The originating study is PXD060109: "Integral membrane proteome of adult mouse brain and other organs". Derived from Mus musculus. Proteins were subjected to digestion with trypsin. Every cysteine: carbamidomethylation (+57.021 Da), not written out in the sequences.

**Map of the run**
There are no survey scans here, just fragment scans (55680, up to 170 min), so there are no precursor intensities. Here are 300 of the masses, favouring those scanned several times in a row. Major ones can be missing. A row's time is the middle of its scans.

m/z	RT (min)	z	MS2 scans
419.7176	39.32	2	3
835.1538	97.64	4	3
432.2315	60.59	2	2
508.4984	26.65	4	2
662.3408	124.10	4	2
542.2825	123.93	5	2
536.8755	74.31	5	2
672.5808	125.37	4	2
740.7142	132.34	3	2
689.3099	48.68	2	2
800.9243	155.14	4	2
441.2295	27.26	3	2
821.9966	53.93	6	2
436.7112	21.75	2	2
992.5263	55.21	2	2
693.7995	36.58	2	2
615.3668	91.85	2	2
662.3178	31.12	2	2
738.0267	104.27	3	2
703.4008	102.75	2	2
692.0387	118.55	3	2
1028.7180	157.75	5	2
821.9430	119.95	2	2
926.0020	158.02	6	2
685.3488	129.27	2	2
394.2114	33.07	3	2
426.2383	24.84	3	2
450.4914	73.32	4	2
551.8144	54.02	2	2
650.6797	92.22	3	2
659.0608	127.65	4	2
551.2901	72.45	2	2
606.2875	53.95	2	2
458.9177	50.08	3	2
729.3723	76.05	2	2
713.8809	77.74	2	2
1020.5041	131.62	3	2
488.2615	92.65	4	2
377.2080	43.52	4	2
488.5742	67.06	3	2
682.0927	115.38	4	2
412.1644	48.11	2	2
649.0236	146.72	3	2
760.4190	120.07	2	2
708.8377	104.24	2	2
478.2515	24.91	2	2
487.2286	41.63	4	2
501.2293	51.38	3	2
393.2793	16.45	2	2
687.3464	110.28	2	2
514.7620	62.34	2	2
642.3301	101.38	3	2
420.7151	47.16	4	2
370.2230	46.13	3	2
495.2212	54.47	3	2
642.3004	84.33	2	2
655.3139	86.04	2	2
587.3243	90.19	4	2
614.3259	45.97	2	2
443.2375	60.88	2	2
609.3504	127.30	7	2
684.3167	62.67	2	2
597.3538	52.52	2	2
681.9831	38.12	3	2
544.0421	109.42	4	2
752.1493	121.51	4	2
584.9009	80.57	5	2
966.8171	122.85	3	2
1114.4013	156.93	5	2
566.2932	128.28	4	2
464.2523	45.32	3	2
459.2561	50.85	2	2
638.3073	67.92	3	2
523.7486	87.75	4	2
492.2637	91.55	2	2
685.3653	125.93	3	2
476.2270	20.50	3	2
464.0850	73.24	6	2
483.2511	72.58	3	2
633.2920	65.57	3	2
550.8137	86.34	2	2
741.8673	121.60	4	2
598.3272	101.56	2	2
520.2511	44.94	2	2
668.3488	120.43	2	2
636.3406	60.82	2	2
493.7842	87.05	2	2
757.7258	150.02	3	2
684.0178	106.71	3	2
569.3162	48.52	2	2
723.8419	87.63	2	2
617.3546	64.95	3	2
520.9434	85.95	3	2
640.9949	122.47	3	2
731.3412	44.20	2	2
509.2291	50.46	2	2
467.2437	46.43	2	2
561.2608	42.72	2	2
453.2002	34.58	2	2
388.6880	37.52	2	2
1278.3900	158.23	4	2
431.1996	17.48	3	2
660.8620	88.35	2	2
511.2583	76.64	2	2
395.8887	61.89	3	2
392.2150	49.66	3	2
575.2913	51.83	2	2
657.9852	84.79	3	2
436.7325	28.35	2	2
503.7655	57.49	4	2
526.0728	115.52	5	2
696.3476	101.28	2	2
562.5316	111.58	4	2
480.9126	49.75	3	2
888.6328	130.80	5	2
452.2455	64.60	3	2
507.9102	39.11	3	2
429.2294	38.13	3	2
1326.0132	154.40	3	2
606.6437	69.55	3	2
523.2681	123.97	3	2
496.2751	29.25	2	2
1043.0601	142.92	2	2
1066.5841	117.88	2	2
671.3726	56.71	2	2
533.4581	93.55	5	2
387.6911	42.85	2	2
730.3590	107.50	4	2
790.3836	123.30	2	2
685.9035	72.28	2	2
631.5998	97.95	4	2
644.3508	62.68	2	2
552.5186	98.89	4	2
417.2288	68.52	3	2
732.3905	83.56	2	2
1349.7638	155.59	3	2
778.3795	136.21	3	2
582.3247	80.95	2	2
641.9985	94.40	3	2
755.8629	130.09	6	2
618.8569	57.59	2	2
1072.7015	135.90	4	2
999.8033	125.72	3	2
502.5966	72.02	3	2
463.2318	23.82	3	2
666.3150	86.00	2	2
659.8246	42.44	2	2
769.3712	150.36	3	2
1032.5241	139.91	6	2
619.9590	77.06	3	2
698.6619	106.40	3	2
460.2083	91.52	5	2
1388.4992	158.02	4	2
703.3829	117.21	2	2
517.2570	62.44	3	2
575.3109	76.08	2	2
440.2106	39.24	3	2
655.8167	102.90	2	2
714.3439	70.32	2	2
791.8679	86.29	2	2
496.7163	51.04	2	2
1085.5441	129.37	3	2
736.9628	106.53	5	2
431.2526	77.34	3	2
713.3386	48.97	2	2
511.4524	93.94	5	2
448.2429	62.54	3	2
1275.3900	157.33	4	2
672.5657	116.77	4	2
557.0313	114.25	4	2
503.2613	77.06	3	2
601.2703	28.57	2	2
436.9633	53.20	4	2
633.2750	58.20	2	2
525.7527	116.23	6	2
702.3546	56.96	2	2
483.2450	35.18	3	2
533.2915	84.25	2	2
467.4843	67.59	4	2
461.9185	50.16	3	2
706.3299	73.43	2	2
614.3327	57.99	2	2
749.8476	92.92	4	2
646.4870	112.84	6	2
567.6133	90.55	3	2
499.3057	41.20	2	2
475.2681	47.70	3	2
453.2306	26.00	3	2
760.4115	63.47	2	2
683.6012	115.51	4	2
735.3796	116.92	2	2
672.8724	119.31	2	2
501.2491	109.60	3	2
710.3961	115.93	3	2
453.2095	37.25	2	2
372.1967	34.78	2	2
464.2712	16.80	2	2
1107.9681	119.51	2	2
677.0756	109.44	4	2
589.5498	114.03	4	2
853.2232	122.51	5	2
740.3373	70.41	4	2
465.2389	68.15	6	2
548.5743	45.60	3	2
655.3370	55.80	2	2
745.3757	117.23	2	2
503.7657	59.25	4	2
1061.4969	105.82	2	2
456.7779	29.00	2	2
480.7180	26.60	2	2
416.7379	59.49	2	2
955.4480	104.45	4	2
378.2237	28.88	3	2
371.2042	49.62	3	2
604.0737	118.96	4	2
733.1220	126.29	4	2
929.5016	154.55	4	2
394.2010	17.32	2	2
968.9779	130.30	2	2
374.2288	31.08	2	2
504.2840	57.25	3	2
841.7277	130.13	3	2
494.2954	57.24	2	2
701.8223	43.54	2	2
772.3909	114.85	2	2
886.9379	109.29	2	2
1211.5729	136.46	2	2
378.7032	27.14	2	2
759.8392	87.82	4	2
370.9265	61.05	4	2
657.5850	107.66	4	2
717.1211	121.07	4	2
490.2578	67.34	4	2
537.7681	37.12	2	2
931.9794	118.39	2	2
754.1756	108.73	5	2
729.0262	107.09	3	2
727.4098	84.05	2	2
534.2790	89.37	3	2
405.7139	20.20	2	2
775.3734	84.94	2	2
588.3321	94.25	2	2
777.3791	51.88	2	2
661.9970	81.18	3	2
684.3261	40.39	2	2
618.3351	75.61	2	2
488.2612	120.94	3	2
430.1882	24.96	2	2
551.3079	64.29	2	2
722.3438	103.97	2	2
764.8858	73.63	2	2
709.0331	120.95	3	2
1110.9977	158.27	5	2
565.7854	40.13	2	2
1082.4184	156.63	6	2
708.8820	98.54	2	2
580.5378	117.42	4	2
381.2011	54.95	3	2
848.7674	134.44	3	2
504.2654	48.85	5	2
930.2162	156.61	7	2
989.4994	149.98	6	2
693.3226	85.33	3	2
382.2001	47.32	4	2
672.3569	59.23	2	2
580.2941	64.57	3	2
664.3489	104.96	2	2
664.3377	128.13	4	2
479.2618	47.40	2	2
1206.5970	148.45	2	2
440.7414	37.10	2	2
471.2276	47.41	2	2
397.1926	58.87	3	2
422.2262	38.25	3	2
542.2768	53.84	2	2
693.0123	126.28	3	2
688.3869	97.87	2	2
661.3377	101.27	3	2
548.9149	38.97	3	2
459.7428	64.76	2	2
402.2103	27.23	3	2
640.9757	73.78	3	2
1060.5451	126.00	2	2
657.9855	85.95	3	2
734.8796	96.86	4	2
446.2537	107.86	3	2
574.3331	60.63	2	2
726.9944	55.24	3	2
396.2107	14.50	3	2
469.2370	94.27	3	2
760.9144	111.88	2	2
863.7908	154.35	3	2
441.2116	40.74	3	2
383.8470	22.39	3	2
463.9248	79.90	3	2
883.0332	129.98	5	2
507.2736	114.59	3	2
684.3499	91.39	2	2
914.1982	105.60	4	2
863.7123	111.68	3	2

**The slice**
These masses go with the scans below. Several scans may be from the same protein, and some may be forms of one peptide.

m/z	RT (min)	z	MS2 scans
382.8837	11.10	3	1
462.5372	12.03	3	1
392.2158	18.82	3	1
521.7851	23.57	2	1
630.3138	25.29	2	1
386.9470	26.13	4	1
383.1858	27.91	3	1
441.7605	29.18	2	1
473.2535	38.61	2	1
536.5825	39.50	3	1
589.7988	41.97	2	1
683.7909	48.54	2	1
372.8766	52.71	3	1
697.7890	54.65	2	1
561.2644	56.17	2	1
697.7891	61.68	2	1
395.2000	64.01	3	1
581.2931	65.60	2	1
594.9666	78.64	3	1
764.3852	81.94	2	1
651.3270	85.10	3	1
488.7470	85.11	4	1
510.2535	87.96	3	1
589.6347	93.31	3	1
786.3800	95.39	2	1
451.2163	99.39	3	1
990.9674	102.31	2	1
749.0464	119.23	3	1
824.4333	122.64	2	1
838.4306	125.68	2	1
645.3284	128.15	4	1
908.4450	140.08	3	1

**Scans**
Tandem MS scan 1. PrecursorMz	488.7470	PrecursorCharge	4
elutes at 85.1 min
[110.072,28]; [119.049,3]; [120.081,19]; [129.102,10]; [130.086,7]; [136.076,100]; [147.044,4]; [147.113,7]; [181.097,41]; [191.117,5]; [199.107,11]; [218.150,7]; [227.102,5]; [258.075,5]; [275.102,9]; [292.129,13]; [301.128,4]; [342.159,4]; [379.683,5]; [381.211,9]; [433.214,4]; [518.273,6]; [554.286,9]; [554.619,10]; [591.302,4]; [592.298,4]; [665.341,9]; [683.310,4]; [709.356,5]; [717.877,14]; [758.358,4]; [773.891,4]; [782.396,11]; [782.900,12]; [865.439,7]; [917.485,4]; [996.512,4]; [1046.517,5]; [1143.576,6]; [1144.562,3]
Likeliest peptide: YQPEGGRDAISIFHYAK (confidence 99%)
From: Myelin protein P0 (Mpz, P27573)
Fragment annotation: 110.072 -> immonium H | 120.081 -> immonium F | 129.102 -> y1-H2O+ | 130.086 -> y1-NH3+ | 136.076 -> immonium Y | 147.113 -> y1+ | 199.107 -> int. PE-CO | 218.150 -> y2+ | 227.102 -> int. PE | 275.102 -> b2-NH3+ | 292.129 -> b2+ | 301.128 -> int. HY | 381.211 -> y3+ | 518.273 -> y4+ | 554.286 -> y15+++ | 554.619 -> y15+++ iso1 | 665.341 -> y5+ | 717.877 -> y13++ | 773.891 -> y14-NH3++ | 782.396 -> y14++ | 782.900 -> y14++ iso1

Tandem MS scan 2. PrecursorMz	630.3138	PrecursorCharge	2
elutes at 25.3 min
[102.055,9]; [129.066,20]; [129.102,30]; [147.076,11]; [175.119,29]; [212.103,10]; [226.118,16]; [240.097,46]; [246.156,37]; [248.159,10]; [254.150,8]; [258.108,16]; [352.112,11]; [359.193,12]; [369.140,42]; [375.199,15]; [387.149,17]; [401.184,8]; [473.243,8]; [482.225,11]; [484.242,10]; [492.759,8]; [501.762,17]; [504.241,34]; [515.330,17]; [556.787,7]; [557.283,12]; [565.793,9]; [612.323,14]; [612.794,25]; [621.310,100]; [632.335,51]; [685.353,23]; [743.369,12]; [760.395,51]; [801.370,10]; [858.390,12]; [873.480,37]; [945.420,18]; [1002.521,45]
Likeliest peptide: EQELQKEEAR (confidence 99%)
From: Spectrin alpha chain, erythrocytic 1 (Spta1, P08032)
Fragment annotation: 102.055 -> a1+ | 175.119 -> y1+ | 240.097 -> b2-H2O+ | 246.156 -> y2+ | 258.108 -> b2+ | 369.140 -> b3-H2O+ | 375.199 -> y3+ | 387.149 -> b3+ | 482.225 -> b4-H2O+ | 492.759 -> y8-H2O++ | 501.762 -> y8++ | 504.241 -> y4+ | 556.787 -> y9-H2O++ | 557.283 -> y9-NH3++ | 565.793 -> y9++ | 621.310 -> precursor-H2O++ | 632.335 -> y5+ | 743.369 -> y6-NH3+ | 760.395 -> y6+ | 873.480 -> y7+ | 1002.521 -> y8+

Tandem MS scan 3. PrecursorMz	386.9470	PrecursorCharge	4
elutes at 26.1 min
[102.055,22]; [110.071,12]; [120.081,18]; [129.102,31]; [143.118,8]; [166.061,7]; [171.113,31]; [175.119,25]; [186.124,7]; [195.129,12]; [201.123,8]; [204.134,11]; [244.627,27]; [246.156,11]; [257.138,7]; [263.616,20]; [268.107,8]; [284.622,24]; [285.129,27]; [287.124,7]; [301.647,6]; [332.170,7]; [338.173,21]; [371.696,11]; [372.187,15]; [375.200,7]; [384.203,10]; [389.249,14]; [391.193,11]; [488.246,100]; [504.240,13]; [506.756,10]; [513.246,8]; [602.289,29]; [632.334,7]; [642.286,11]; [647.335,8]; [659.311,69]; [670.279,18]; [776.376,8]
Against scan 2, the neutral mass is about 285.15 Da heavier. Shared peaks include scan 2's y1+, y2+, y3+, y4+ and y5+.
Likeliest peptide: EREQELQKEEAR (confidence 90%)
From: Spectrin alpha chain, erythrocytic 1 (Spta1, P08032)
Fragment annotation: 102.055 -> a1+ | 175.119 -> y1+ | 246.156 -> y2+ | 263.616 -> b4-NH3++ | 371.696 -> y6-H2O++ | 372.187 -> y6-NH3++ | 375.200 -> y3+ | 504.240 -> y4+ | 632.334 -> y5+
Probably co-isolated: LGNPTDR (2+, m/z 386.70): 171.113 -> b2+ | 391.193 -> y3+ | 488.246 -> y4+ | 602.289 -> y5+ | 659.311 -> y6+

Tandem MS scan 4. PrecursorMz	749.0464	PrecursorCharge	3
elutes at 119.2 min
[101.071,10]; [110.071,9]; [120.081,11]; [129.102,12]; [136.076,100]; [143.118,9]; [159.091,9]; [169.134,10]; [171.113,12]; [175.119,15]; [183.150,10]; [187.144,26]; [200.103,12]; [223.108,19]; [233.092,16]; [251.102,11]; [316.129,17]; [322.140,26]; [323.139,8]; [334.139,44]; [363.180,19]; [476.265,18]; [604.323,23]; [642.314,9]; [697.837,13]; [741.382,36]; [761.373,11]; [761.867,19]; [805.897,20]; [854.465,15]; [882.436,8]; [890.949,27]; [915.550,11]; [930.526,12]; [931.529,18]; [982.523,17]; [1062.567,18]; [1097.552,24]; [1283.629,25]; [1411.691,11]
Likeliest peptide: YSTIGLAQQWDQLHQLGMR (confidence 99%)
From: Spectrin alpha chain, erythrocytic 1 (Spta1, P08032)
Fragment annotation: 101.071 -> immonium Q | 110.071 -> immonium H | 136.076 -> immonium Y | 143.118 -> int. IG-CO | 159.091 -> immonium W | 171.113 -> int. IG | 175.119 -> y1+ | 200.103 -> int. AQ | 223.108 -> a2+ | 233.092 -> b2-H2O+ | 251.102 -> b2+ | 334.139 -> b3-H2O+ | 363.180 -> y3+ | 476.265 -> y4+ | 604.323 -> y5+ | 642.314 -> y10++ | 697.837 -> y11-NH3++ | 741.382 -> y6+ | 761.373 -> y12-H2O++ | 761.867 -> y12-NH3++ | 805.897 -> y13++ | 854.465 -> y7+ | 882.436 -> y15-NH3++ | 890.949 -> y15++ | 982.523 -> y8+ | 1097.552 -> y9+ | 1283.629 -> y10+ | 1411.691 -> y11+

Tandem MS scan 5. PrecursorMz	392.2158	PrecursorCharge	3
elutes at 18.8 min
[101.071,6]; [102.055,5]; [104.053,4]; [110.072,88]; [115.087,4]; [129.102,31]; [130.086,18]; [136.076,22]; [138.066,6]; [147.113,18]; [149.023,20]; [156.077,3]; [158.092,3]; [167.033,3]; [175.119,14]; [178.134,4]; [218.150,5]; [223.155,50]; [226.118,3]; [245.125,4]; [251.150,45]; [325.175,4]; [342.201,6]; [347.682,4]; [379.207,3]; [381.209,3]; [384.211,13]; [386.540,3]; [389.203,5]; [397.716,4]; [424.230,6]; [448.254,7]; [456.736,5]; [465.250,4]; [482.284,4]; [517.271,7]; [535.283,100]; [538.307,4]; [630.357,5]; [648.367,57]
Likeliest peptide: (+27.99)-RKPQQQYAK (confidence 20%); or RK(+27.99)PQQQYAK (confidence 10%); or something else (confidence 70%)
The fragments leave the site open.
From: Thioredoxin-related transmembrane protein 1 (Tmx1, Q8VBT0), if the peptide is right
Fragment annotation (first sequence): 101.071 -> immonium Q | 129.102 -> y1-H2O+ | 130.086 -> y1-NH3+ | 136.076 -> immonium Y | 147.113 -> y1+ | 218.150 -> y2+ | 325.175 -> b5-NH3++ | 381.209 -> y3+ | 386.540 -> precursor-NH3+++ | 389.203 -> b6-NH3++ | 397.716 -> b6++ | 538.307 -> b4+

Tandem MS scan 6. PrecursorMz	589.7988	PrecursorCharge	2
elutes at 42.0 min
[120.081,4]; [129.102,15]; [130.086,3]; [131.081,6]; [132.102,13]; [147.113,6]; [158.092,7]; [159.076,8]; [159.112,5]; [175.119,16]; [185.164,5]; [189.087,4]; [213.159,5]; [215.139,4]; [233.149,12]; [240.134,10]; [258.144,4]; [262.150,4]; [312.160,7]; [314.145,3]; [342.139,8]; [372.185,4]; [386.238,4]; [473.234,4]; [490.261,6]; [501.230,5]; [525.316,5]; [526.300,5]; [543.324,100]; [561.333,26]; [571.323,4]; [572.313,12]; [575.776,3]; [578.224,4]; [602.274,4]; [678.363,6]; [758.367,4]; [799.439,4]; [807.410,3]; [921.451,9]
Likeliest peptide: ASVNEKETSTL (confidence 99%)
From: Chemerin-like receptor 1 (Cmklr1, P97468)
Fragment annotation: 131.081 -> a2+ | 132.102 -> y1+ | 159.076 -> b2+ | 215.139 -> y2-H2O+ | 233.149 -> y2+ | 240.134 -> b3-H2O+ | 258.144 -> b3+ | 372.185 -> b4+ | 473.234 -> a5+ | 501.230 -> b5+ | 678.363 -> y6+ | 758.367 -> b7+ | 807.410 -> y7+ | 921.451 -> y8+

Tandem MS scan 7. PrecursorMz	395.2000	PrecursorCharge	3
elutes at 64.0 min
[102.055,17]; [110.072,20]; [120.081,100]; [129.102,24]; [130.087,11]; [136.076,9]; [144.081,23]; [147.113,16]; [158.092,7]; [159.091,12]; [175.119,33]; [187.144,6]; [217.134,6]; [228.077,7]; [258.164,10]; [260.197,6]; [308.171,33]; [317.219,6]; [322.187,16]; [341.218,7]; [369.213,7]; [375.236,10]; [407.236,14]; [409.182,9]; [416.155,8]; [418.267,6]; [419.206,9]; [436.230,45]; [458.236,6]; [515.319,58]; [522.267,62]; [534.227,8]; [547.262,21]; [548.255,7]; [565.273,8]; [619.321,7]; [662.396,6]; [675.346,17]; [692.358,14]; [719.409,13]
Likeliest peptide: no peptide assigned

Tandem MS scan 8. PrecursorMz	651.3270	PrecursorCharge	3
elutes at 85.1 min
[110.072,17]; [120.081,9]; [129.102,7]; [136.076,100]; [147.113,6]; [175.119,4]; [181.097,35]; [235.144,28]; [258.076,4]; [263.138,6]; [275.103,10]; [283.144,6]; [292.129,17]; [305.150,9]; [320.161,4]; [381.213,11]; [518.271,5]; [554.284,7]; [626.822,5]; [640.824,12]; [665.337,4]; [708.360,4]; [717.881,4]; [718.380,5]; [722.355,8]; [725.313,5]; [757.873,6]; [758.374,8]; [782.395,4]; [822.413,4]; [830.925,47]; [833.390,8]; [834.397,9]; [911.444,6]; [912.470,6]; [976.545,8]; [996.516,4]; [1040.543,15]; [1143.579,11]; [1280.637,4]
Same neutral mass as scan 1, at another charge and at about the same time. The peaks in common include that scan's b2+, y1+, y3+, y4+, y5+, y13++, y14++ and y15+++.
Likeliest peptide: YQPEGGRDAISIFHYAK (confidence 90%)
From: Myelin protein P0 (Mpz, P27573)
Fragment annotation: 110.072 -> immonium H | 120.081 -> immonium F | 129.102 -> y1-H2O+ | 136.076 -> immonium Y | 147.113 -> y1+ | 275.103 -> b2-NH3+ | 292.129 -> b2+ | 381.213 -> y3+ | 518.271 -> y4+ | 554.284 -> y15+++ | 665.337 -> y5+ | 717.881 -> y13++ | 718.380 -> y13++ iso1 | 782.395 -> y14++ | 822.413 -> y15-NH3++ | 830.925 -> y15++

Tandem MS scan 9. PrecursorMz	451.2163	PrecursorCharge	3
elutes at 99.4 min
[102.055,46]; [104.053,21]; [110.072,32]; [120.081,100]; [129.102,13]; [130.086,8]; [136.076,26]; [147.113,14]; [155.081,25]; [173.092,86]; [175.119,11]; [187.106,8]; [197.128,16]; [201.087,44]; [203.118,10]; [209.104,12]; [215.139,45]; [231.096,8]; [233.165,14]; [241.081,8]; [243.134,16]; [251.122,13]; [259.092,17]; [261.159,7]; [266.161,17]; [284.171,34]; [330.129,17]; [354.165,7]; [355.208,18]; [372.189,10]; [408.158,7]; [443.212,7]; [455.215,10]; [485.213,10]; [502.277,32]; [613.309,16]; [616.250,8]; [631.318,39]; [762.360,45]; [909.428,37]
Likeliest peptide: AEELFMEFAHK (confidence 99%)
From: Spectrin alpha chain, erythrocytic 1 (Spta1, P08032)
Fragment annotation: 102.055 -> immonium E | 104.053 -> immonium M | 110.072 -> immonium H | 120.081 -> immonium F | 129.102 -> y1-H2O+ | 130.086 -> y1-NH3+ | 147.113 -> y1+ | 173.092 -> a2+ | 201.087 -> b2+ | 209.104 -> int. AH | 215.139 -> int. EL-CO | 231.096 -> int. EE-CO | 233.165 -> int. LF-CO | 241.081 -> int. EE-H2O | 243.134 -> int. EL | 259.092 -> int. EE | 261.159 -> int. LF | 266.161 -> y2-H2O+ | 284.171 -> y2+ | 330.129 -> b3+ | 355.208 -> y3+ | 408.158 -> int. FME | 443.212 -> b4+ | 455.215 -> y7++ | 485.213 -> int. EFAH | 502.277 -> y4+ | 613.309 -> y5-H2O+ | 631.318 -> y5+ | 762.360 -> y6+ | 909.428 -> y7+

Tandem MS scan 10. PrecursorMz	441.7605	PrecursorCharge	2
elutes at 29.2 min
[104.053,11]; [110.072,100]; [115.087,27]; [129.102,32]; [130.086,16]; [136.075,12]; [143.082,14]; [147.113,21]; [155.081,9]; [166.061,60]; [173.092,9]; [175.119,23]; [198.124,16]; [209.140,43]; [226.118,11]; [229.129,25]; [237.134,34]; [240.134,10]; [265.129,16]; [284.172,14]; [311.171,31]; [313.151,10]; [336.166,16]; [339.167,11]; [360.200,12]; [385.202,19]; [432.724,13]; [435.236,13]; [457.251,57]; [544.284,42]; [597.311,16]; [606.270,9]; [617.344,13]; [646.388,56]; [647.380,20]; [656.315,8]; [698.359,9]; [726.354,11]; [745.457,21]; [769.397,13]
Likeliest peptide: HVAVTVTR (confidence 90%)
From: Chemerin-like receptor 1 (Cmklr1, P97468)
Fragment annotation: 110.072 -> immonium H | 175.119 -> y1+ | 209.140 -> a2+ | 237.134 -> b2+ | 646.388 -> y6+ | 745.457 -> y7+

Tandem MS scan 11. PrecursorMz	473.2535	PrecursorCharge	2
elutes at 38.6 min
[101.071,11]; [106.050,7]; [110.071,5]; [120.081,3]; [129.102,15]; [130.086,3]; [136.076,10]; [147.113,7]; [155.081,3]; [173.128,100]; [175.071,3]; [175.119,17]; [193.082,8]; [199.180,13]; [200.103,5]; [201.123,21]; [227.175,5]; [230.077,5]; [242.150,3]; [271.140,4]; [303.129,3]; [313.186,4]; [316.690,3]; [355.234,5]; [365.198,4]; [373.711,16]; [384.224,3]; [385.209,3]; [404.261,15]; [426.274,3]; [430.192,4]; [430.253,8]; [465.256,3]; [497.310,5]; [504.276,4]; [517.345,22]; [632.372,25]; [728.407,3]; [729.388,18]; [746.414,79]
Likeliest peptide: LLQAAQQSS (confidence 90%)
From: Protein PET100 homolog, mitochondrial (Pet100, P0DJE0)
Fragment annotation: 101.071 -> immonium Q | 106.050 -> y1+ | 175.071 -> y2-H2O+ | 193.082 -> y2+ | 199.180 -> a2+ | 227.175 -> b2+ | 303.129 -> y3-H2O+ | 355.234 -> b3+ | 426.274 -> b4+ | 497.310 -> b5+

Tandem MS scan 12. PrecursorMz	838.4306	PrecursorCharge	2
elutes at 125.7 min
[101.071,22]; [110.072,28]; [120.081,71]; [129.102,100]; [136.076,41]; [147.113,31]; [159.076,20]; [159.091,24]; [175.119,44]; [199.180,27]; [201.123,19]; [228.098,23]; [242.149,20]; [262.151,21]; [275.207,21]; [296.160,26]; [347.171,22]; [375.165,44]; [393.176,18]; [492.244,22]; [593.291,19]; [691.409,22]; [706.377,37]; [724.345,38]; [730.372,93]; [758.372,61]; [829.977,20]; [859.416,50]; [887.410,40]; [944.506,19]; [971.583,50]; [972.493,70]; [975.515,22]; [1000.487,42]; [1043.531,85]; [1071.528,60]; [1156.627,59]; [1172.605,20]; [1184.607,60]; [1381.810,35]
Likeliest peptide: no peptide assigned

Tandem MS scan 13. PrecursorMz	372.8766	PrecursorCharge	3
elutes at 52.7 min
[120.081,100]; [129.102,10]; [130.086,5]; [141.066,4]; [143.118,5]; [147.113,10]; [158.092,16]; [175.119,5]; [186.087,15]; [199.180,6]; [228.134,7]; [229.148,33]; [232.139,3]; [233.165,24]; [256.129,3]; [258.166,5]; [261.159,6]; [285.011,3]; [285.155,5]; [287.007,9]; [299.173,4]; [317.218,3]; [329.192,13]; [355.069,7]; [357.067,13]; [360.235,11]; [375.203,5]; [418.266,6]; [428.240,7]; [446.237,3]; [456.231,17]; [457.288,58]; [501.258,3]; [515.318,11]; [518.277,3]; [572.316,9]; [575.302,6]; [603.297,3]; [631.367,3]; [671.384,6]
Likeliest peptide: FLNAVDPGRK (confidence 99%)
From: Spectrin alpha chain, erythrocytic 1 (Spta1, P08032)
Fragment annotation: 120.081 -> immonium F | 129.102 -> y1-H2O+ | 130.086 -> y1-NH3+ | 147.113 -> y1+ | 158.092 -> int. NA-CO | 186.087 -> int. NA | 228.134 -> int. LN | 229.148 -> y4++ | 233.165 -> a2+ | 261.159 -> b2+ | 285.155 -> int. NAV | 299.173 -> int. LNA | 360.235 -> y3+ | 375.203 -> b3+ | 446.237 -> b4+ | 457.288 -> y4+ | 572.316 -> y5+ | 671.384 -> y6+

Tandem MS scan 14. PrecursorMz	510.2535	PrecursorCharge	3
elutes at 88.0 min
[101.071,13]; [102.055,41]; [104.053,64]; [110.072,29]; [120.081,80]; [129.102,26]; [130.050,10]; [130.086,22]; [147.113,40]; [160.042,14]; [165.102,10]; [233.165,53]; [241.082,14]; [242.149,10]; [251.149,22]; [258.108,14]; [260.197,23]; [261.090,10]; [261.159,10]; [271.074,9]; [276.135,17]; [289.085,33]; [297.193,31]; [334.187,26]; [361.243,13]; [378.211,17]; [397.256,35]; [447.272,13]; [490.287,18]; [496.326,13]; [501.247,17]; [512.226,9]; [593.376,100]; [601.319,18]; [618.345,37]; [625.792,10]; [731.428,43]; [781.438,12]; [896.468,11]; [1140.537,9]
Likeliest peptide: LFQEDN(+0.98)GMPVHLK (confidence 99%)
From: Cytochrome c oxidase subunit 7A2, mitochondrial (Cox7a2, P48771)
Fragment annotation: 101.071 -> immonium Q | 102.055 -> immonium E | 104.053 -> immonium M | 110.072 -> immonium H | 120.081 -> immonium F | 129.102 -> y1-H2O+ | 130.086 -> y1-NH3+ | 147.113 -> y1+ | 233.165 -> a2+ | 251.149 -> int. HL | 258.108 -> int. QE | 260.197 -> y2+ | 261.159 -> b2+ | 276.135 -> int. FQ | 297.193 -> y5++ | 334.187 -> int. PVH | 397.256 -> y3+ | 447.272 -> int. PVHL | 496.326 -> y4+ | 593.376 -> y5+ | 625.792 -> y11-H2O++ | 781.438 -> y7+ | 896.468 -> y8+ | 1140.537 -> y10+

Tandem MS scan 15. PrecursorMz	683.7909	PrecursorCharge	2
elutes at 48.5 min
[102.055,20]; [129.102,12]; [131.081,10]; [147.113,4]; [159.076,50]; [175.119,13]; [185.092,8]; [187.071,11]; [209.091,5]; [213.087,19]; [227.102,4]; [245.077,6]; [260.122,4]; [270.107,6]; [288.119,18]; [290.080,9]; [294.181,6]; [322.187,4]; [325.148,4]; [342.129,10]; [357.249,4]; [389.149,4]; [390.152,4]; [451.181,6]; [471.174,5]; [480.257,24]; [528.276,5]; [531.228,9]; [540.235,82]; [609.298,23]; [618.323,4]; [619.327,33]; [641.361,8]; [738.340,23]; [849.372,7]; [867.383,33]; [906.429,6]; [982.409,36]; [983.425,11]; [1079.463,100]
Likeliest peptide: TGEPDEEEGTFR (confidence 99%)
From: Phospholemman (Fxyd1, Q9Z239)
Fragment annotation: 102.055 -> immonium E | 131.081 -> a2+ | 159.076 -> b2+ | 175.119 -> y1+ | 185.092 -> int. PD-CO | 187.071 -> int. GE | 209.091 -> int. EP-H2O | 213.087 -> int. PD | 227.102 -> int. EP | 245.077 -> int. DE | 260.122 -> a3+ | 270.107 -> b3-H2O+ | 288.119 -> b3+ | 322.187 -> y2+ | 342.129 -> int. EPD | 471.174 -> int. EPDE | 480.257 -> y4+ | 531.228 -> y9-H2O++ | 540.235 -> y9++ | 609.298 -> y5+ | 738.340 -> y6+ | 849.372 -> y7-H2O+ | 867.383 -> y7+ | 982.409 -> y8+ | 1079.463 -> y9+

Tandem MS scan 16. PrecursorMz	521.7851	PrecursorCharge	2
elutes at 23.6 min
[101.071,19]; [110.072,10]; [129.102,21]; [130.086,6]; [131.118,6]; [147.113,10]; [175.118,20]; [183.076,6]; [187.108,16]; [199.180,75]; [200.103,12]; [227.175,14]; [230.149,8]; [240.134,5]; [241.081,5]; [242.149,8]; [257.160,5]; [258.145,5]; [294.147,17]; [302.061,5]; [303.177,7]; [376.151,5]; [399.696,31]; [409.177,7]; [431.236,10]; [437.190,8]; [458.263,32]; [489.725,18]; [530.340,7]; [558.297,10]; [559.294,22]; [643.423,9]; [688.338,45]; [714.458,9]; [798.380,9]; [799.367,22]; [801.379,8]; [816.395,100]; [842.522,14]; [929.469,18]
Likeliest peptide: IIQEQQQR (confidence 99%)
From: Synaptotagmin-like protein 4 (Sytl4, Q9R0Q1)
Fragment annotation: 101.071 -> immonium Q | 175.118 -> y1+ | 199.180 -> a2+ | 227.175 -> b2+ | 242.149 -> int. IQ | 303.177 -> y2+ | 399.696 -> y6-H2O++ | 431.236 -> y3+ | 559.294 -> y4+ | 688.338 -> y5+ | 798.380 -> y6-H2O+ | 799.367 -> y6-NH3+ | 816.395 -> y6+ | 929.469 -> y7+

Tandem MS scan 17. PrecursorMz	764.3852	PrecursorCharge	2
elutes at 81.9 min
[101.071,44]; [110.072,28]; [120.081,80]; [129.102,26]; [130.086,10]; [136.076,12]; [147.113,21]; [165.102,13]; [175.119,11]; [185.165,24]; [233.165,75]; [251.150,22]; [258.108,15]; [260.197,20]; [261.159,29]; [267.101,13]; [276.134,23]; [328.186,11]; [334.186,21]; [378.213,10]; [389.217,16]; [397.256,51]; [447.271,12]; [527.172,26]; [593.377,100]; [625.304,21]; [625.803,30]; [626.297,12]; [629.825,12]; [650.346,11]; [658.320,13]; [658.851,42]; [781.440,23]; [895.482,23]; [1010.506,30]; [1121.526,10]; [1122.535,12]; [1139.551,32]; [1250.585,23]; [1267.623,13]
Against scan 14, this peptide measures about 0.98 Da lighter. Shared peaks include scan 14's b2+, y1+, y2+, y3+, y5+ and y7+. Shifted by that mass: scan 14's y8+ to 895.482, y10+ to 1139.551.
Likeliest peptide: LFQEDNGMPVHLK (confidence 99%)
From: Cytochrome c oxidase subunit 7A2, mitochondrial (Cox7a2, P48771)
Fragment annotation: 101.071 -> immonium Q | 110.072 -> immonium H | 120.081 -> immonium F | 129.102 -> y1-H2O+ | 130.086 -> y1-NH3+ | 147.113 -> y1+ | 233.165 -> a2+ | 251.150 -> int. HL | 258.108 -> int. QE | 260.197 -> y2+ | 261.159 -> b2+ | 276.134 -> int. FQ | 334.186 -> int. PVH | 389.217 -> b3+ | 397.256 -> y3+ | 447.271 -> int. PVHL | 593.377 -> y5+ | 625.304 -> y11-H2O++ | 625.803 -> y11-H2O++ iso1 | 781.440 -> y7+ | 895.482 -> y8+ | 1010.506 -> y9+ | 1122.535 -> y10-NH3+ | 1139.551 -> y10+

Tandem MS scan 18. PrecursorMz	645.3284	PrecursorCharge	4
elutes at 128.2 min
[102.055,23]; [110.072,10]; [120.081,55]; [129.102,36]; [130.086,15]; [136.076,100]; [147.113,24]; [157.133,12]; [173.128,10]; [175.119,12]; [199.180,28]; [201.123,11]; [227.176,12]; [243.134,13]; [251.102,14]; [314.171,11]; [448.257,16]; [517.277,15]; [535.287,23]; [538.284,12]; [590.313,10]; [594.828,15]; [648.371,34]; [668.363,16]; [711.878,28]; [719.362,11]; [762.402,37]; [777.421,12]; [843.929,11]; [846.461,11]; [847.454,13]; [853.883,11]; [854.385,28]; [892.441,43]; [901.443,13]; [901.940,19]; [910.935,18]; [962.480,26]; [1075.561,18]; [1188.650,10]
Likeliest peptide: KGYVSLEDYTSFLIDKESENIK (confidence 99%)
From: Spectrin alpha chain, erythrocytic 1 (Spta1, P08032)
Fragment annotation: 102.055 -> immonium E | 120.081 -> immonium F | 129.102 -> y1-H2O+ | 130.086 -> y1-NH3+ | 136.076 -> immonium Y | 147.113 -> y1+ | 173.128 -> int. SL-CO | 199.180 -> int. LI-CO | 201.123 -> int. SL | 227.176 -> int. LI | 243.134 -> int. LE | 448.257 -> b4+ | 517.277 -> b5-H2O+ | 535.287 -> b5+ | 538.284 -> y9++ | 590.313 -> y5+ | 594.828 -> y10++ | 648.371 -> b6+ | 668.363 -> y11++ | 711.878 -> y12++ | 719.362 -> y6+ | 762.402 -> y13++ | 777.421 -> b7+ | 843.929 -> y14++ | 847.454 -> y7+ | 892.441 -> b8+ | 901.443 -> y15++ | 901.940 -> y15++ iso1 | 962.480 -> y8+ | 1075.561 -> y9+ | 1188.650 -> y10+

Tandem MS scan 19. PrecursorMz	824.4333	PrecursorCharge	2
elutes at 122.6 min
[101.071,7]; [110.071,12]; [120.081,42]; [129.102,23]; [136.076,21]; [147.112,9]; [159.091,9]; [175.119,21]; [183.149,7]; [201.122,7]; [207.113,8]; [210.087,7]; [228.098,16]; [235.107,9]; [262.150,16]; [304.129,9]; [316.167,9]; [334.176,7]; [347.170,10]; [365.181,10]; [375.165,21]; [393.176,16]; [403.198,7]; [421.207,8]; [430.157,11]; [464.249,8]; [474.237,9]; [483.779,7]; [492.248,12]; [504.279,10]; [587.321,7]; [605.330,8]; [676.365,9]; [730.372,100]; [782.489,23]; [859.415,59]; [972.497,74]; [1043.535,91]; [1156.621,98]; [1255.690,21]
Likeliest peptide: ASSFVLALEPELESR (confidence 99%)
From: Dolichyl-diphosphooligosaccharide--protein glycosyltransferase subunit 1 (Rpn1, Q91YQ5)
Fragment annotation: 120.081 -> immonium F | 175.119 -> y1+ | 207.113 -> int. SF-CO | 228.098 -> b3-H2O+ | 235.107 -> int. SF | 262.150 -> y2+ | 316.167 -> int. SFV-H2O | 334.176 -> int. SFV | 365.181 -> a4+ | 375.165 -> b4-H2O+ | 393.176 -> b4+ | 421.207 -> y7-H2O++ | 464.249 -> a5+ | 474.237 -> b5-H2O+ | 492.248 -> b5+ | 504.279 -> y4+ | 587.321 -> b6-H2O+ | 605.330 -> b6+ | 676.365 -> b7+ | 730.372 -> y6+ | 859.415 -> y7+ | 972.497 -> y8+ | 1043.535 -> y9+ | 1156.621 -> y10+ | 1255.690 -> y11+

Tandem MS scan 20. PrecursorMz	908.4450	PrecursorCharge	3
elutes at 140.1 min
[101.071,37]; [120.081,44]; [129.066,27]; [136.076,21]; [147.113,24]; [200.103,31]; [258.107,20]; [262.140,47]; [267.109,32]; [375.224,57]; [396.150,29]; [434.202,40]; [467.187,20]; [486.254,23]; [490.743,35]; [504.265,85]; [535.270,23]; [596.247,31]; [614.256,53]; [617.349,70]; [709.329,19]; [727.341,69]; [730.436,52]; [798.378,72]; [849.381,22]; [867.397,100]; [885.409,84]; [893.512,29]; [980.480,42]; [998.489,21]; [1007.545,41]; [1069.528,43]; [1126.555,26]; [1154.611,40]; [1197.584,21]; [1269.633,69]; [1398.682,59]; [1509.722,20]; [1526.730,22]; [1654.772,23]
Likeliest peptide: EHEAFLASLAGAQEDFNYLLELDK (confidence 98%)
From: Spectrin alpha chain, erythrocytic 1 (Spta1, P08032)
Fragment annotation: 101.071 -> immonium Q | 120.081 -> immonium F | 129.066 -> int. AG | 136.076 -> immonium Y | 147.113 -> y1+ | 200.103 -> int. AQ | 258.107 -> int. QE | 262.140 -> y2+ | 267.109 -> b2+ | 375.224 -> y3+ | 396.150 -> b3+ | 434.202 -> b8-H2O++ | 467.187 -> b4+ | 486.254 -> y4-H2O+ | 490.743 -> b9-H2O++ | 504.265 -> y4+ | 535.270 -> b10++ | 596.247 -> b5-H2O+ | 614.256 -> b5+ | 617.349 -> y5+ | 709.329 -> b6-H2O+ | 727.341 -> b6+ | 730.436 -> y6+ | 798.378 -> b7+ | 867.397 -> b8-H2O+ | 885.409 -> b8+ | 980.480 -> b9-H2O+ | 998.489 -> b9+ | 1007.545 -> y8+ | 1069.528 -> b10+ | 1126.555 -> b11+ | 1154.611 -> y9+ | 1197.584 -> b12+ | 1269.633 -> y10+ | 1398.682 -> y11+ | 1509.722 -> y12-NH3+ | 1526.730 -> y12+

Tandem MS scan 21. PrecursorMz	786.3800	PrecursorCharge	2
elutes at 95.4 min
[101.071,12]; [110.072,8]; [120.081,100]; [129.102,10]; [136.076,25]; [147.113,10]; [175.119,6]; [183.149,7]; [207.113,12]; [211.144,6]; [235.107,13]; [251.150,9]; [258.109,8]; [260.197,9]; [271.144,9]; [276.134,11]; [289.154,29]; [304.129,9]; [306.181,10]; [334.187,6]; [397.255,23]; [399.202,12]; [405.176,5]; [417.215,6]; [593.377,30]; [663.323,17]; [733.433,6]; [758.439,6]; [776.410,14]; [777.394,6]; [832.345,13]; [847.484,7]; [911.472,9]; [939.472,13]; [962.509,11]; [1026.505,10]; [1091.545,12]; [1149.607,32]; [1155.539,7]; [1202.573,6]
Against scan 17, this peptide measures about 43.99 Da heavier. Recurring here: that scan's y1+, y2+, y3+ and y5+.
Likeliest peptide: (+27.99)-LFQEDNGM(+15.99)PVHLK (confidence 85%); or something else (confidence 15%)
From: Cytochrome c oxidase subunit 7A2, mitochondrial (Cox7a2, P48771)
Fragment annotation: 101.071 -> immonium Q | 110.072 -> immonium H | 120.081 -> immonium F | 129.102 -> y1-H2O+ | 147.113 -> y1+ | 251.150 -> int. HL | 258.109 -> int. QE | 260.197 -> y2+ | 271.144 -> b2-H2O+ | 276.134 -> int. FQ | 289.154 -> b2+ | 334.187 -> int. PVH | 397.255 -> y3+ | 399.202 -> b3-H2O+ | 405.176 -> int. FQE | 417.215 -> b3+ | 593.377 -> y5+ | 733.433 -> y7-CH4SO+ | 832.345 -> b7+ | 911.472 -> y8+ | 962.509 -> y9-CH4SO+ | 1026.505 -> y9+ | 1091.545 -> y10-CH4SO+ | 1155.539 -> y10+

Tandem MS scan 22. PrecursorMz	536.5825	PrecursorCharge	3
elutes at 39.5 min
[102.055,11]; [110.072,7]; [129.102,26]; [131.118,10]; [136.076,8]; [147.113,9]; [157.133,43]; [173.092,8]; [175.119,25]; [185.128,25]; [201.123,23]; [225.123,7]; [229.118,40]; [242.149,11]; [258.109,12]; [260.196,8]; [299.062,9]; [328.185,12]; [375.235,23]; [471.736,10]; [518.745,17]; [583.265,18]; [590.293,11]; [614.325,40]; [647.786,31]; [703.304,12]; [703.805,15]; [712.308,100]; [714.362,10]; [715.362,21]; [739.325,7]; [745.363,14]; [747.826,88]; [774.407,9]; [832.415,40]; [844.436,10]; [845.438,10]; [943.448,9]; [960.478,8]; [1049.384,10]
Likeliest peptide: LAEEESCRED(+14.02)VTR (confidence 40%); or LAEEESCR(+14.02)EDVTR (confidence 25%); or LAEEESCRE(+14.02)DVTR (confidence 25%)
The fragments leave the site open.
From: Golgi apparatus protein 1 (Glg1, Q61543)
Fragment annotation (first sequence): 102.055 -> immonium E | 157.133 -> a2+ | 175.119 -> y1+ | 185.128 -> b2+ | 201.123 -> int. VT | 229.118 -> int. D(+14.02)V | 375.235 -> y3+ | 518.745 -> y8++ | 583.265 -> y9++ | 647.786 -> y10++ | 703.304 -> y11-H2O++ | 703.805 -> y11-H2O++ iso1 | 712.308 -> y11++ | 747.826 -> y12++

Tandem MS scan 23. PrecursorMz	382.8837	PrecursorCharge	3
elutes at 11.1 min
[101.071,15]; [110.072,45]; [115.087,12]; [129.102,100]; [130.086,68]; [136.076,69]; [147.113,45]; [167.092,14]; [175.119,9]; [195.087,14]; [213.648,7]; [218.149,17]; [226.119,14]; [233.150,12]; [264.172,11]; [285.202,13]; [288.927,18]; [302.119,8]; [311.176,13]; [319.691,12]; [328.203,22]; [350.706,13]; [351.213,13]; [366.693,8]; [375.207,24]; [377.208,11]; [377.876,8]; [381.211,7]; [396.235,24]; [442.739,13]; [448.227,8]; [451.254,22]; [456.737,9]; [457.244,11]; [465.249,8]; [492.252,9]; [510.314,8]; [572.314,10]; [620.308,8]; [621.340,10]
Likeliest peptide: RKPQQQYAK (confidence 99%)
From: Thioredoxin-related transmembrane protein 1 (Tmx1, Q8VBT0)
Fragment annotation: 101.071 -> immonium Q | 129.102 -> y1-H2O+ | 130.086 -> y1-NH3+ | 136.076 -> immonium Y | 147.113 -> y1+ | 218.149 -> y2+ | 226.119 -> int. PQ | 285.202 -> b2+ | 311.176 -> b5-NH3++ | 319.691 -> b5++ | 375.207 -> b6-NH3++ | 377.208 -> precursor-NH3+++ | 381.211 -> y3+ | 456.737 -> b7-NH3++ | 465.249 -> b7++ | 492.252 -> y4-NH3+ | 510.314 -> b4+ | 620.308 -> y5-NH3+ | 621.340 -> b5-NH3+

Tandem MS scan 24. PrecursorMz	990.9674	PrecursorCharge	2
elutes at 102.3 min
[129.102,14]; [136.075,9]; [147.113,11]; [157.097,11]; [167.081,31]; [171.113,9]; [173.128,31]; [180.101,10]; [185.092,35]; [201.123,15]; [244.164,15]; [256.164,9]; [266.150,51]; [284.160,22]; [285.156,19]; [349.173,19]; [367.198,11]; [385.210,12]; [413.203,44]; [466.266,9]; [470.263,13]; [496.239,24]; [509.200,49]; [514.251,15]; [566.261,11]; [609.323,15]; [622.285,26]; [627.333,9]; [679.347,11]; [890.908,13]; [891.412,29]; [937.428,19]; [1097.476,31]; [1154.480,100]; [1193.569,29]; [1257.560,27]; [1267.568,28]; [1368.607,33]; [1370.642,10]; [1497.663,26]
Likeliest peptide: GLNYYLPM(+15.99)VEEGEPEPK (confidence 90%)
From: Spectrin alpha chain, erythrocytic 1 (Spta1, P08032)
Fragment annotation: 129.102 -> y1-H2O+ | 136.075 -> immonium Y | 147.113 -> y1+ | 171.113 -> b2+ | 244.164 -> y2+ | 285.156 -> b3+ | 470.263 -> y4+ | 1193.569 -> y11-CH4SO+ | 1257.560 -> y11+ | 1370.642 -> y12+

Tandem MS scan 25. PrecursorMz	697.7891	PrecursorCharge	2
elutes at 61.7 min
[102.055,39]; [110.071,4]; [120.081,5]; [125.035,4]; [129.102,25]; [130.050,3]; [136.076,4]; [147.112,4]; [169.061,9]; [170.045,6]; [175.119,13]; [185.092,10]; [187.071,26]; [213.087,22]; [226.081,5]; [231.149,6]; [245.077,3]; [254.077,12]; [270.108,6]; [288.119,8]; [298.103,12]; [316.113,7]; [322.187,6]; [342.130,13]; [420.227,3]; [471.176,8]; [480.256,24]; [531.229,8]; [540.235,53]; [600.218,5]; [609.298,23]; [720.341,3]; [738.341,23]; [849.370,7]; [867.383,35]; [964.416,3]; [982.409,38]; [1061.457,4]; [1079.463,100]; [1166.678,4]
Likeliest peptide: T(+27.99)GEPDEEEGTFR (confidence 50%); or (+27.99)-TGEPDEEEGTFR (confidence 40%)
The fragments leave the site open.
From: Phospholemman (Fxyd1, Q9Z239)
Fragment annotation (first sequence): 102.055 -> a1+ | 120.081 -> immonium F | 169.061 -> b2-H2O+ | 175.119 -> y1+ | 185.092 -> int. PD-CO | 187.071 -> b2+ | 213.087 -> int. PD | 245.077 -> int. DE | 288.119 -> a3+ | 298.103 -> b3-H2O+ | 316.113 -> b3+ | 322.187 -> y2+ | 342.130 -> int. EPD | 480.256 -> y4+ | 531.229 -> y9-H2O++ | 540.235 -> y9++ | 600.218 -> int. PDEEE | 609.298 -> y5+ | 738.341 -> y6+ | 849.370 -> y7-H2O+ | 867.383 -> y7+ | 982.409 -> y8+ | 1061.457 -> y9-H2O+ | 1079.463 -> y9+

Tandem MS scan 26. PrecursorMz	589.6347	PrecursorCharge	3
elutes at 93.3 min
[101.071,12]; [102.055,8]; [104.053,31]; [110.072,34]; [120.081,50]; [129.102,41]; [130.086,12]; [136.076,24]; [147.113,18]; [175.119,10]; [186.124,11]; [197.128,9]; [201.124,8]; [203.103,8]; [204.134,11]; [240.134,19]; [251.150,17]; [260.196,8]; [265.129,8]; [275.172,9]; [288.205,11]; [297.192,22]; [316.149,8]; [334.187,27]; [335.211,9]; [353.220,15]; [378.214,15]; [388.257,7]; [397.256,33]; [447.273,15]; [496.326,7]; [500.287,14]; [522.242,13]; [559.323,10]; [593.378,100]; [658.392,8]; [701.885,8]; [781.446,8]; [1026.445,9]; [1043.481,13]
Compared with scan 17, the neutral mass is about 239.13 Da heavier. Shared peaks include scan 17's y1+, y2+, y3+, y5+ and y7+. Moved by the same mass: that scan's b2+ to 500.287 (b4+ here).
Likeliest peptide: (-17.03)-QKLFQEDNGMPVHLK (confidence 99%)
From: Cytochrome c oxidase subunit 7A2, mitochondrial (Cox7a2, P48771)
Fragment annotation: 101.071 -> immonium Q | 102.055 -> immonium E | 104.053 -> immonium M | 110.072 -> immonium H | 120.081 -> immonium F | 129.102 -> y1-H2O+ | 130.086 -> y1-NH3+ | 147.113 -> y1+ | 197.128 -> int. PV | 240.134 -> b2+ | 251.150 -> int. HL | 260.196 -> y2+ | 297.192 -> y5++ | 334.187 -> int. PVH | 335.211 -> b3-H2O+ | 353.220 -> b3+ | 397.256 -> y3+ | 447.273 -> int. PVHL | 496.326 -> y4+ | 500.287 -> b4+ | 522.242 -> b9++ | 593.378 -> y5+ | 781.446 -> y7+ | 1026.445 -> b9-NH3+ | 1043.481 -> b9+

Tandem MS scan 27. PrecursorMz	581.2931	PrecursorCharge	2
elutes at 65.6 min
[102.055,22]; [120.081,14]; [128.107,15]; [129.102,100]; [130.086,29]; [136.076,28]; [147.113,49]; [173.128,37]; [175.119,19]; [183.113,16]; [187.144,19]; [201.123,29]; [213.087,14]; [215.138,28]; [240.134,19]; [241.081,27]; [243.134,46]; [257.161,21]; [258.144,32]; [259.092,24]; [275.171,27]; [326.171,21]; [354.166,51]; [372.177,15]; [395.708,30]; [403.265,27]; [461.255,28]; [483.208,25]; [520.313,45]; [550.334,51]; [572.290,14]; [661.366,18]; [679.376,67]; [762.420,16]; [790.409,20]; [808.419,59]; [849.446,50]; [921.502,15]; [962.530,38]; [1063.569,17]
Likeliest peptide: (-17.03)-QELEEFKQK (confidence 99%)
From: Protein PET100 homolog, mitochondrial (Pet100, P0DJE0)
Fragment annotation: 102.055 -> immonium E | 120.081 -> immonium F | 129.102 -> y1-H2O+ | 130.086 -> y1-NH3+ | 147.113 -> y1+ | 213.087 -> a2+ | 215.138 -> int. EL-CO | 241.081 -> b2+ | 243.134 -> int. EL | 257.161 -> y2-H2O+ | 258.144 -> y2-NH3+ | 259.092 -> int. EE | 275.171 -> y2+ | 326.171 -> a3+ | 354.166 -> b3+ | 372.177 -> int. ELE | 395.708 -> y6-H2O++ | 403.265 -> y3+ | 461.255 -> y7++ | 483.208 -> b4+ | 550.334 -> y4+ | 572.290 -> precursor-H2O++ | 661.366 -> y5-H2O+ | 679.376 -> y5+ | 790.409 -> y6-H2O+ | 808.419 -> y6+ | 921.502 -> y7+

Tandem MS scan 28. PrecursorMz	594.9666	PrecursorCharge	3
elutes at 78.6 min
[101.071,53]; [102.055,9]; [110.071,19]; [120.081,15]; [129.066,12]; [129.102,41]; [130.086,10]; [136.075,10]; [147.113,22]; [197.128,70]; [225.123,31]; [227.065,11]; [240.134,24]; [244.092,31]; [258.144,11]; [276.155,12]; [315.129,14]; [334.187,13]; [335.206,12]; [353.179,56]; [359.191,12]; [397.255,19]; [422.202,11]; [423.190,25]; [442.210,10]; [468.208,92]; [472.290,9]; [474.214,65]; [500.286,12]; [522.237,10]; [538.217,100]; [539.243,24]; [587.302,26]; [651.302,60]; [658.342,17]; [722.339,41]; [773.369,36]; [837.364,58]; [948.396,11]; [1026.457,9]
Relative to scan 26, the neutral mass is about 16.00 Da heavier. The peaks in common include scan 26's b2+, b4+, y1+ and y3+.
Likeliest peptide: (-17.03)-QKLFQEDNGM(+15.99)PVHLK (confidence 90%)
From: Cytochrome c oxidase subunit 7A2, mitochondrial (Cox7a2, P48771)
Fragment annotation: 101.071 -> immonium Q | 102.055 -> immonium E | 110.071 -> immonium H | 120.081 -> immonium F | 129.102 -> y1-H2O+ | 130.086 -> y1-NH3+ | 147.113 -> y1+ | 240.134 -> b2+ | 335.206 -> b3-H2O+ | 397.255 -> y3+ | 472.290 -> a4+ | 500.286 -> b4+ | 1026.457 -> b9-NH3+

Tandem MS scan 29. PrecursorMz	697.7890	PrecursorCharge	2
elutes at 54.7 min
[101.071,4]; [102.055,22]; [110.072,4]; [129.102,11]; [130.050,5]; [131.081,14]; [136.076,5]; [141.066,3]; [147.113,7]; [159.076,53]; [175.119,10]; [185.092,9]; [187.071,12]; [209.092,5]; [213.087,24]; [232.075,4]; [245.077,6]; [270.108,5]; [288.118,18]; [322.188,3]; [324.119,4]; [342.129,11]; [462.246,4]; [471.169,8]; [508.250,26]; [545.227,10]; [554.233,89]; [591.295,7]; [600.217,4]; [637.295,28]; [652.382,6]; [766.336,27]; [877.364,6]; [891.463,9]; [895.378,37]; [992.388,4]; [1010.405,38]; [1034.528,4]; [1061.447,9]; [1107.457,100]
Relative to scan 15, this peptide measures about 28.00 Da heavier. Recurring here: scan 15's b2+, b3+, y1+ and y2+. Shifted by that mass: scan 15's y4+ to 508.250, y5+ to 637.295, y6+ to 766.336, y7+ to 895.378, y8+ to 1010.405.
Likeliest peptide: TGEPDEEEGT(+27.99)FR (confidence 85%); or something else (confidence 15%)
From: Phospholemman (Fxyd1, Q9Z239)
Fragment annotation: 102.055 -> immonium E | 131.081 -> a2+ | 141.066 -> b2-H2O+ | 159.076 -> b2+ | 175.119 -> y1+ | 185.092 -> int. PD-CO | 187.071 -> int. GE | 213.087 -> int. PD | 245.077 -> int. DE | 270.108 -> b3-H2O+ | 288.118 -> b3+ | 322.188 -> y2+ | 324.119 -> int. EPD-H2O | 342.129 -> int. EPD | 471.169 -> int. EPDE | 508.250 -> y4+ | 545.227 -> y9-H2O++ | 554.233 -> y9++ | 600.217 -> int. PDEEE | 637.295 -> y5+ | 766.336 -> y6+ | 877.364 -> y7-H2O+ | 895.378 -> y7+ | 992.388 -> y8-H2O+ | 1010.405 -> y8+ | 1107.457 -> y9+

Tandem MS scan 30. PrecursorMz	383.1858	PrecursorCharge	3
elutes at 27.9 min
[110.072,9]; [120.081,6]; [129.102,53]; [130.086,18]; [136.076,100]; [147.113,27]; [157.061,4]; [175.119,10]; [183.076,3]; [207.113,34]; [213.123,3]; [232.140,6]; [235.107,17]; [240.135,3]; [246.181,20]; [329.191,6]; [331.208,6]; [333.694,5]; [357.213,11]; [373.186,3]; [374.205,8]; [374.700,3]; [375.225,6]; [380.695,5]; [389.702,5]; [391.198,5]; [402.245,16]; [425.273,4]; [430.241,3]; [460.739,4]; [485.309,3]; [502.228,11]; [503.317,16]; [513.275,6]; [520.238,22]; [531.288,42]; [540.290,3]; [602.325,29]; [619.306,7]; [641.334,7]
Likeliest peptide: (+27.99)-HHCAAITPGR (confidence 30%); or something else (confidence 70%)
From: Golgi apparatus protein 1 (Glg1, Q61543), if the peptide is right
Fragment annotation: 110.072 -> immonium H | 175.119 -> y1+ | 207.113 -> y4-NH3++ | 232.140 -> y2+ | 329.191 -> y3+ | 430.241 -> y4+

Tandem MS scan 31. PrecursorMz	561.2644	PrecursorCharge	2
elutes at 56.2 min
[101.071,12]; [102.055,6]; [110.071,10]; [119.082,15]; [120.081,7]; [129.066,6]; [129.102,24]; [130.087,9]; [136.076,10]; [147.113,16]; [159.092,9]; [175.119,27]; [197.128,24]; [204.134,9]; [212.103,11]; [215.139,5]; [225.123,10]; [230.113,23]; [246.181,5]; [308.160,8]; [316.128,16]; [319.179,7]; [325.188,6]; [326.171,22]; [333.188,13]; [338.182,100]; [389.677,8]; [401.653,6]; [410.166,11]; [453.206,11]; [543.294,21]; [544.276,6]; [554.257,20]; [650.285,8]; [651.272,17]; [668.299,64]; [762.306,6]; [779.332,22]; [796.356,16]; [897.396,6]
Likeliest peptide: (-17.03)-QITQNTDYR (confidence 99%)
From: Golgi apparatus protein 1 (Glg1, Q61543)
Fragment annotation: 101.071 -> immonium Q | 136.076 -> immonium Y | 175.119 -> y1+ | 197.128 -> a2+ | 212.103 -> int. TQ-H2O | 215.139 -> int. IT | 225.123 -> b2+ | 230.113 -> int. TQ | 308.160 -> b3-H2O+ | 326.171 -> b3+ | 338.182 -> y2+ | 389.677 -> y6-H2O++ | 453.206 -> y3+ | 554.257 -> y4+ | 650.285 -> y5-H2O+ | 651.272 -> y5-NH3+ | 668.299 -> y5+ | 779.332 -> y6-NH3+ | 796.356 -> y6+ | 897.396 -> y7+

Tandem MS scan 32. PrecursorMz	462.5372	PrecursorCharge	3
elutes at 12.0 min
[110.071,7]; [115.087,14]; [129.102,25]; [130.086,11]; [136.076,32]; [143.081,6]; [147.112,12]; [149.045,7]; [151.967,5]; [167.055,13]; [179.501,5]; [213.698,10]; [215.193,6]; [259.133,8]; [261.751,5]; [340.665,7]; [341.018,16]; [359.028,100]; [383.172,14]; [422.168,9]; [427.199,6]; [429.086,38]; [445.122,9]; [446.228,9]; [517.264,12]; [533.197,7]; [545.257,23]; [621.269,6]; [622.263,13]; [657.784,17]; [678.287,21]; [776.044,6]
Likeliest peptide: VCVWYGGQECK (confidence 90%)
From: Zinc finger protein 395 (Zfp395, E9Q5N9)
Fragment annotation: 129.102 -> y1-H2O+ | 130.086 -> y1-NH3+ | 136.076 -> immonium Y | 147.112 -> y1+ | 545.257 -> b4+ | 621.269 -> y5+ | 678.287 -> y6+

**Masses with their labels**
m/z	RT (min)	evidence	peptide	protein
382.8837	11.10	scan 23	RKPQQQYAK	Tmx1
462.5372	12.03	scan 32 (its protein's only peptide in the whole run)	VCVWYGGQECK	Zfp395 (rests on one peptide)
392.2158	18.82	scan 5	(+27.99)-RKPQQQYAK (only a guess)	Tmx1, if the peptide is right
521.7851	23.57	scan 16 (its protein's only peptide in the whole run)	IIQEQQQR	Sytl4 (rests on one peptide)
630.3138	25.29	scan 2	EQELQKEEAR	Spta1
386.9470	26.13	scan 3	EREQELQKEEAR	Spta1
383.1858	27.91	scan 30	(+27.99)-HHCAAITPGR (only a guess)	Glg1, if the peptide is right
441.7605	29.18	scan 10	HVAVTVTR	Cmklr1
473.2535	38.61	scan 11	LLQAAQQSS	Pet100
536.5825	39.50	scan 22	LAEEESCRED(+14.02)VTR (site uncertain)	Glg1
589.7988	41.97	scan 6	ASVNEKETSTL	Cmklr1
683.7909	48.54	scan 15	TGEPDEEEGTFR	Fxyd1
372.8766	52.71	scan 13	FLNAVDPGRK	Spta1
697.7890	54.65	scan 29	TGEPDEEEGT(+27.99)FR	Fxyd1
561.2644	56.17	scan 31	(-17.03)-QITQNTDYR	Glg1
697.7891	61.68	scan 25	T(+27.99)GEPDEEEGTFR (site uncertain)	Fxyd1
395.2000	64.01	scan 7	unlabelled	-
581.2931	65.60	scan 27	(-17.03)-QELEEFKQK	Pet100
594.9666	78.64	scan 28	(-17.03)-QKLFQEDNGM(+15.99)PVHLK	Cox7a2
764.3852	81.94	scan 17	LFQEDNGMPVHLK	Cox7a2
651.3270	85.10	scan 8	YQPEGGRDAISIFHYAK	Mpz
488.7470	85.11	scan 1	YQPEGGRDAISIFHYAK	Mpz
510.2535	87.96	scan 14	LFQEDN(+0.98)GMPVHLK	Cox7a2
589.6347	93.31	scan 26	(-17.03)-QKLFQEDNGMPVHLK	Cox7a2
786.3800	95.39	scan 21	(+27.99)-LFQEDNGM(+15.99)PVHLK	Cox7a2
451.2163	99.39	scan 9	AEELFMEFAHK	Spta1
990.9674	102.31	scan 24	GLNYYLPM(+15.99)VEEGEPEPK	Spta1
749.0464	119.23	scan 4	YSTIGLAQQWDQLHQLGMR	Spta1
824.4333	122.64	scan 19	ASSFVLALEPELESR	Rpn1
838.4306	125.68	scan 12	unlabelled	-
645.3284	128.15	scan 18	KGYVSLEDYTSFLIDKESENIK	Spta1
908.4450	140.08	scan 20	EHEAFLASLAGAQEDFNYLLELDK	Spta1

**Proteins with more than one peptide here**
- Scans 2, 3, 4, 9, 13, 18, 20 and 24: 8 peptides of Spectrin alpha chain, erythrocytic 1 (Spta1, P08032). These scans cover residues 2037-2047, 2080-2103, 2136-2147, 2229-2247, 2298-2314 and 2318-2348 of its 2415 residues.
- Scans 6 and 10: 2 peptides of Chemerin-like receptor 1 (Cmklr1, P97468). These scans cover residues 215-222 and 361-371 of its 371 residues.
- Scans 11 and 27: 2 peptides of Protein PET100 homolog, mitochondrial (Pet100, P0DJE0). These scans cover residues 51-59 and 68-76 of its 76 residues.
- Scans 14, 17, 21, 26 and 28: 2 peptides of Cytochrome c oxidase subunit 7A2, mitochondrial (Cox7a2, P48771). These scans cover residues 32-46 of its 83 residues.
- Scans 22 and 31: 2 peptides of Golgi apparatus protein 1 (Glg1, Q61543). These scans cover residues 108-120 and 921-929 of its 1175 residues. Scan 30 may belong here too.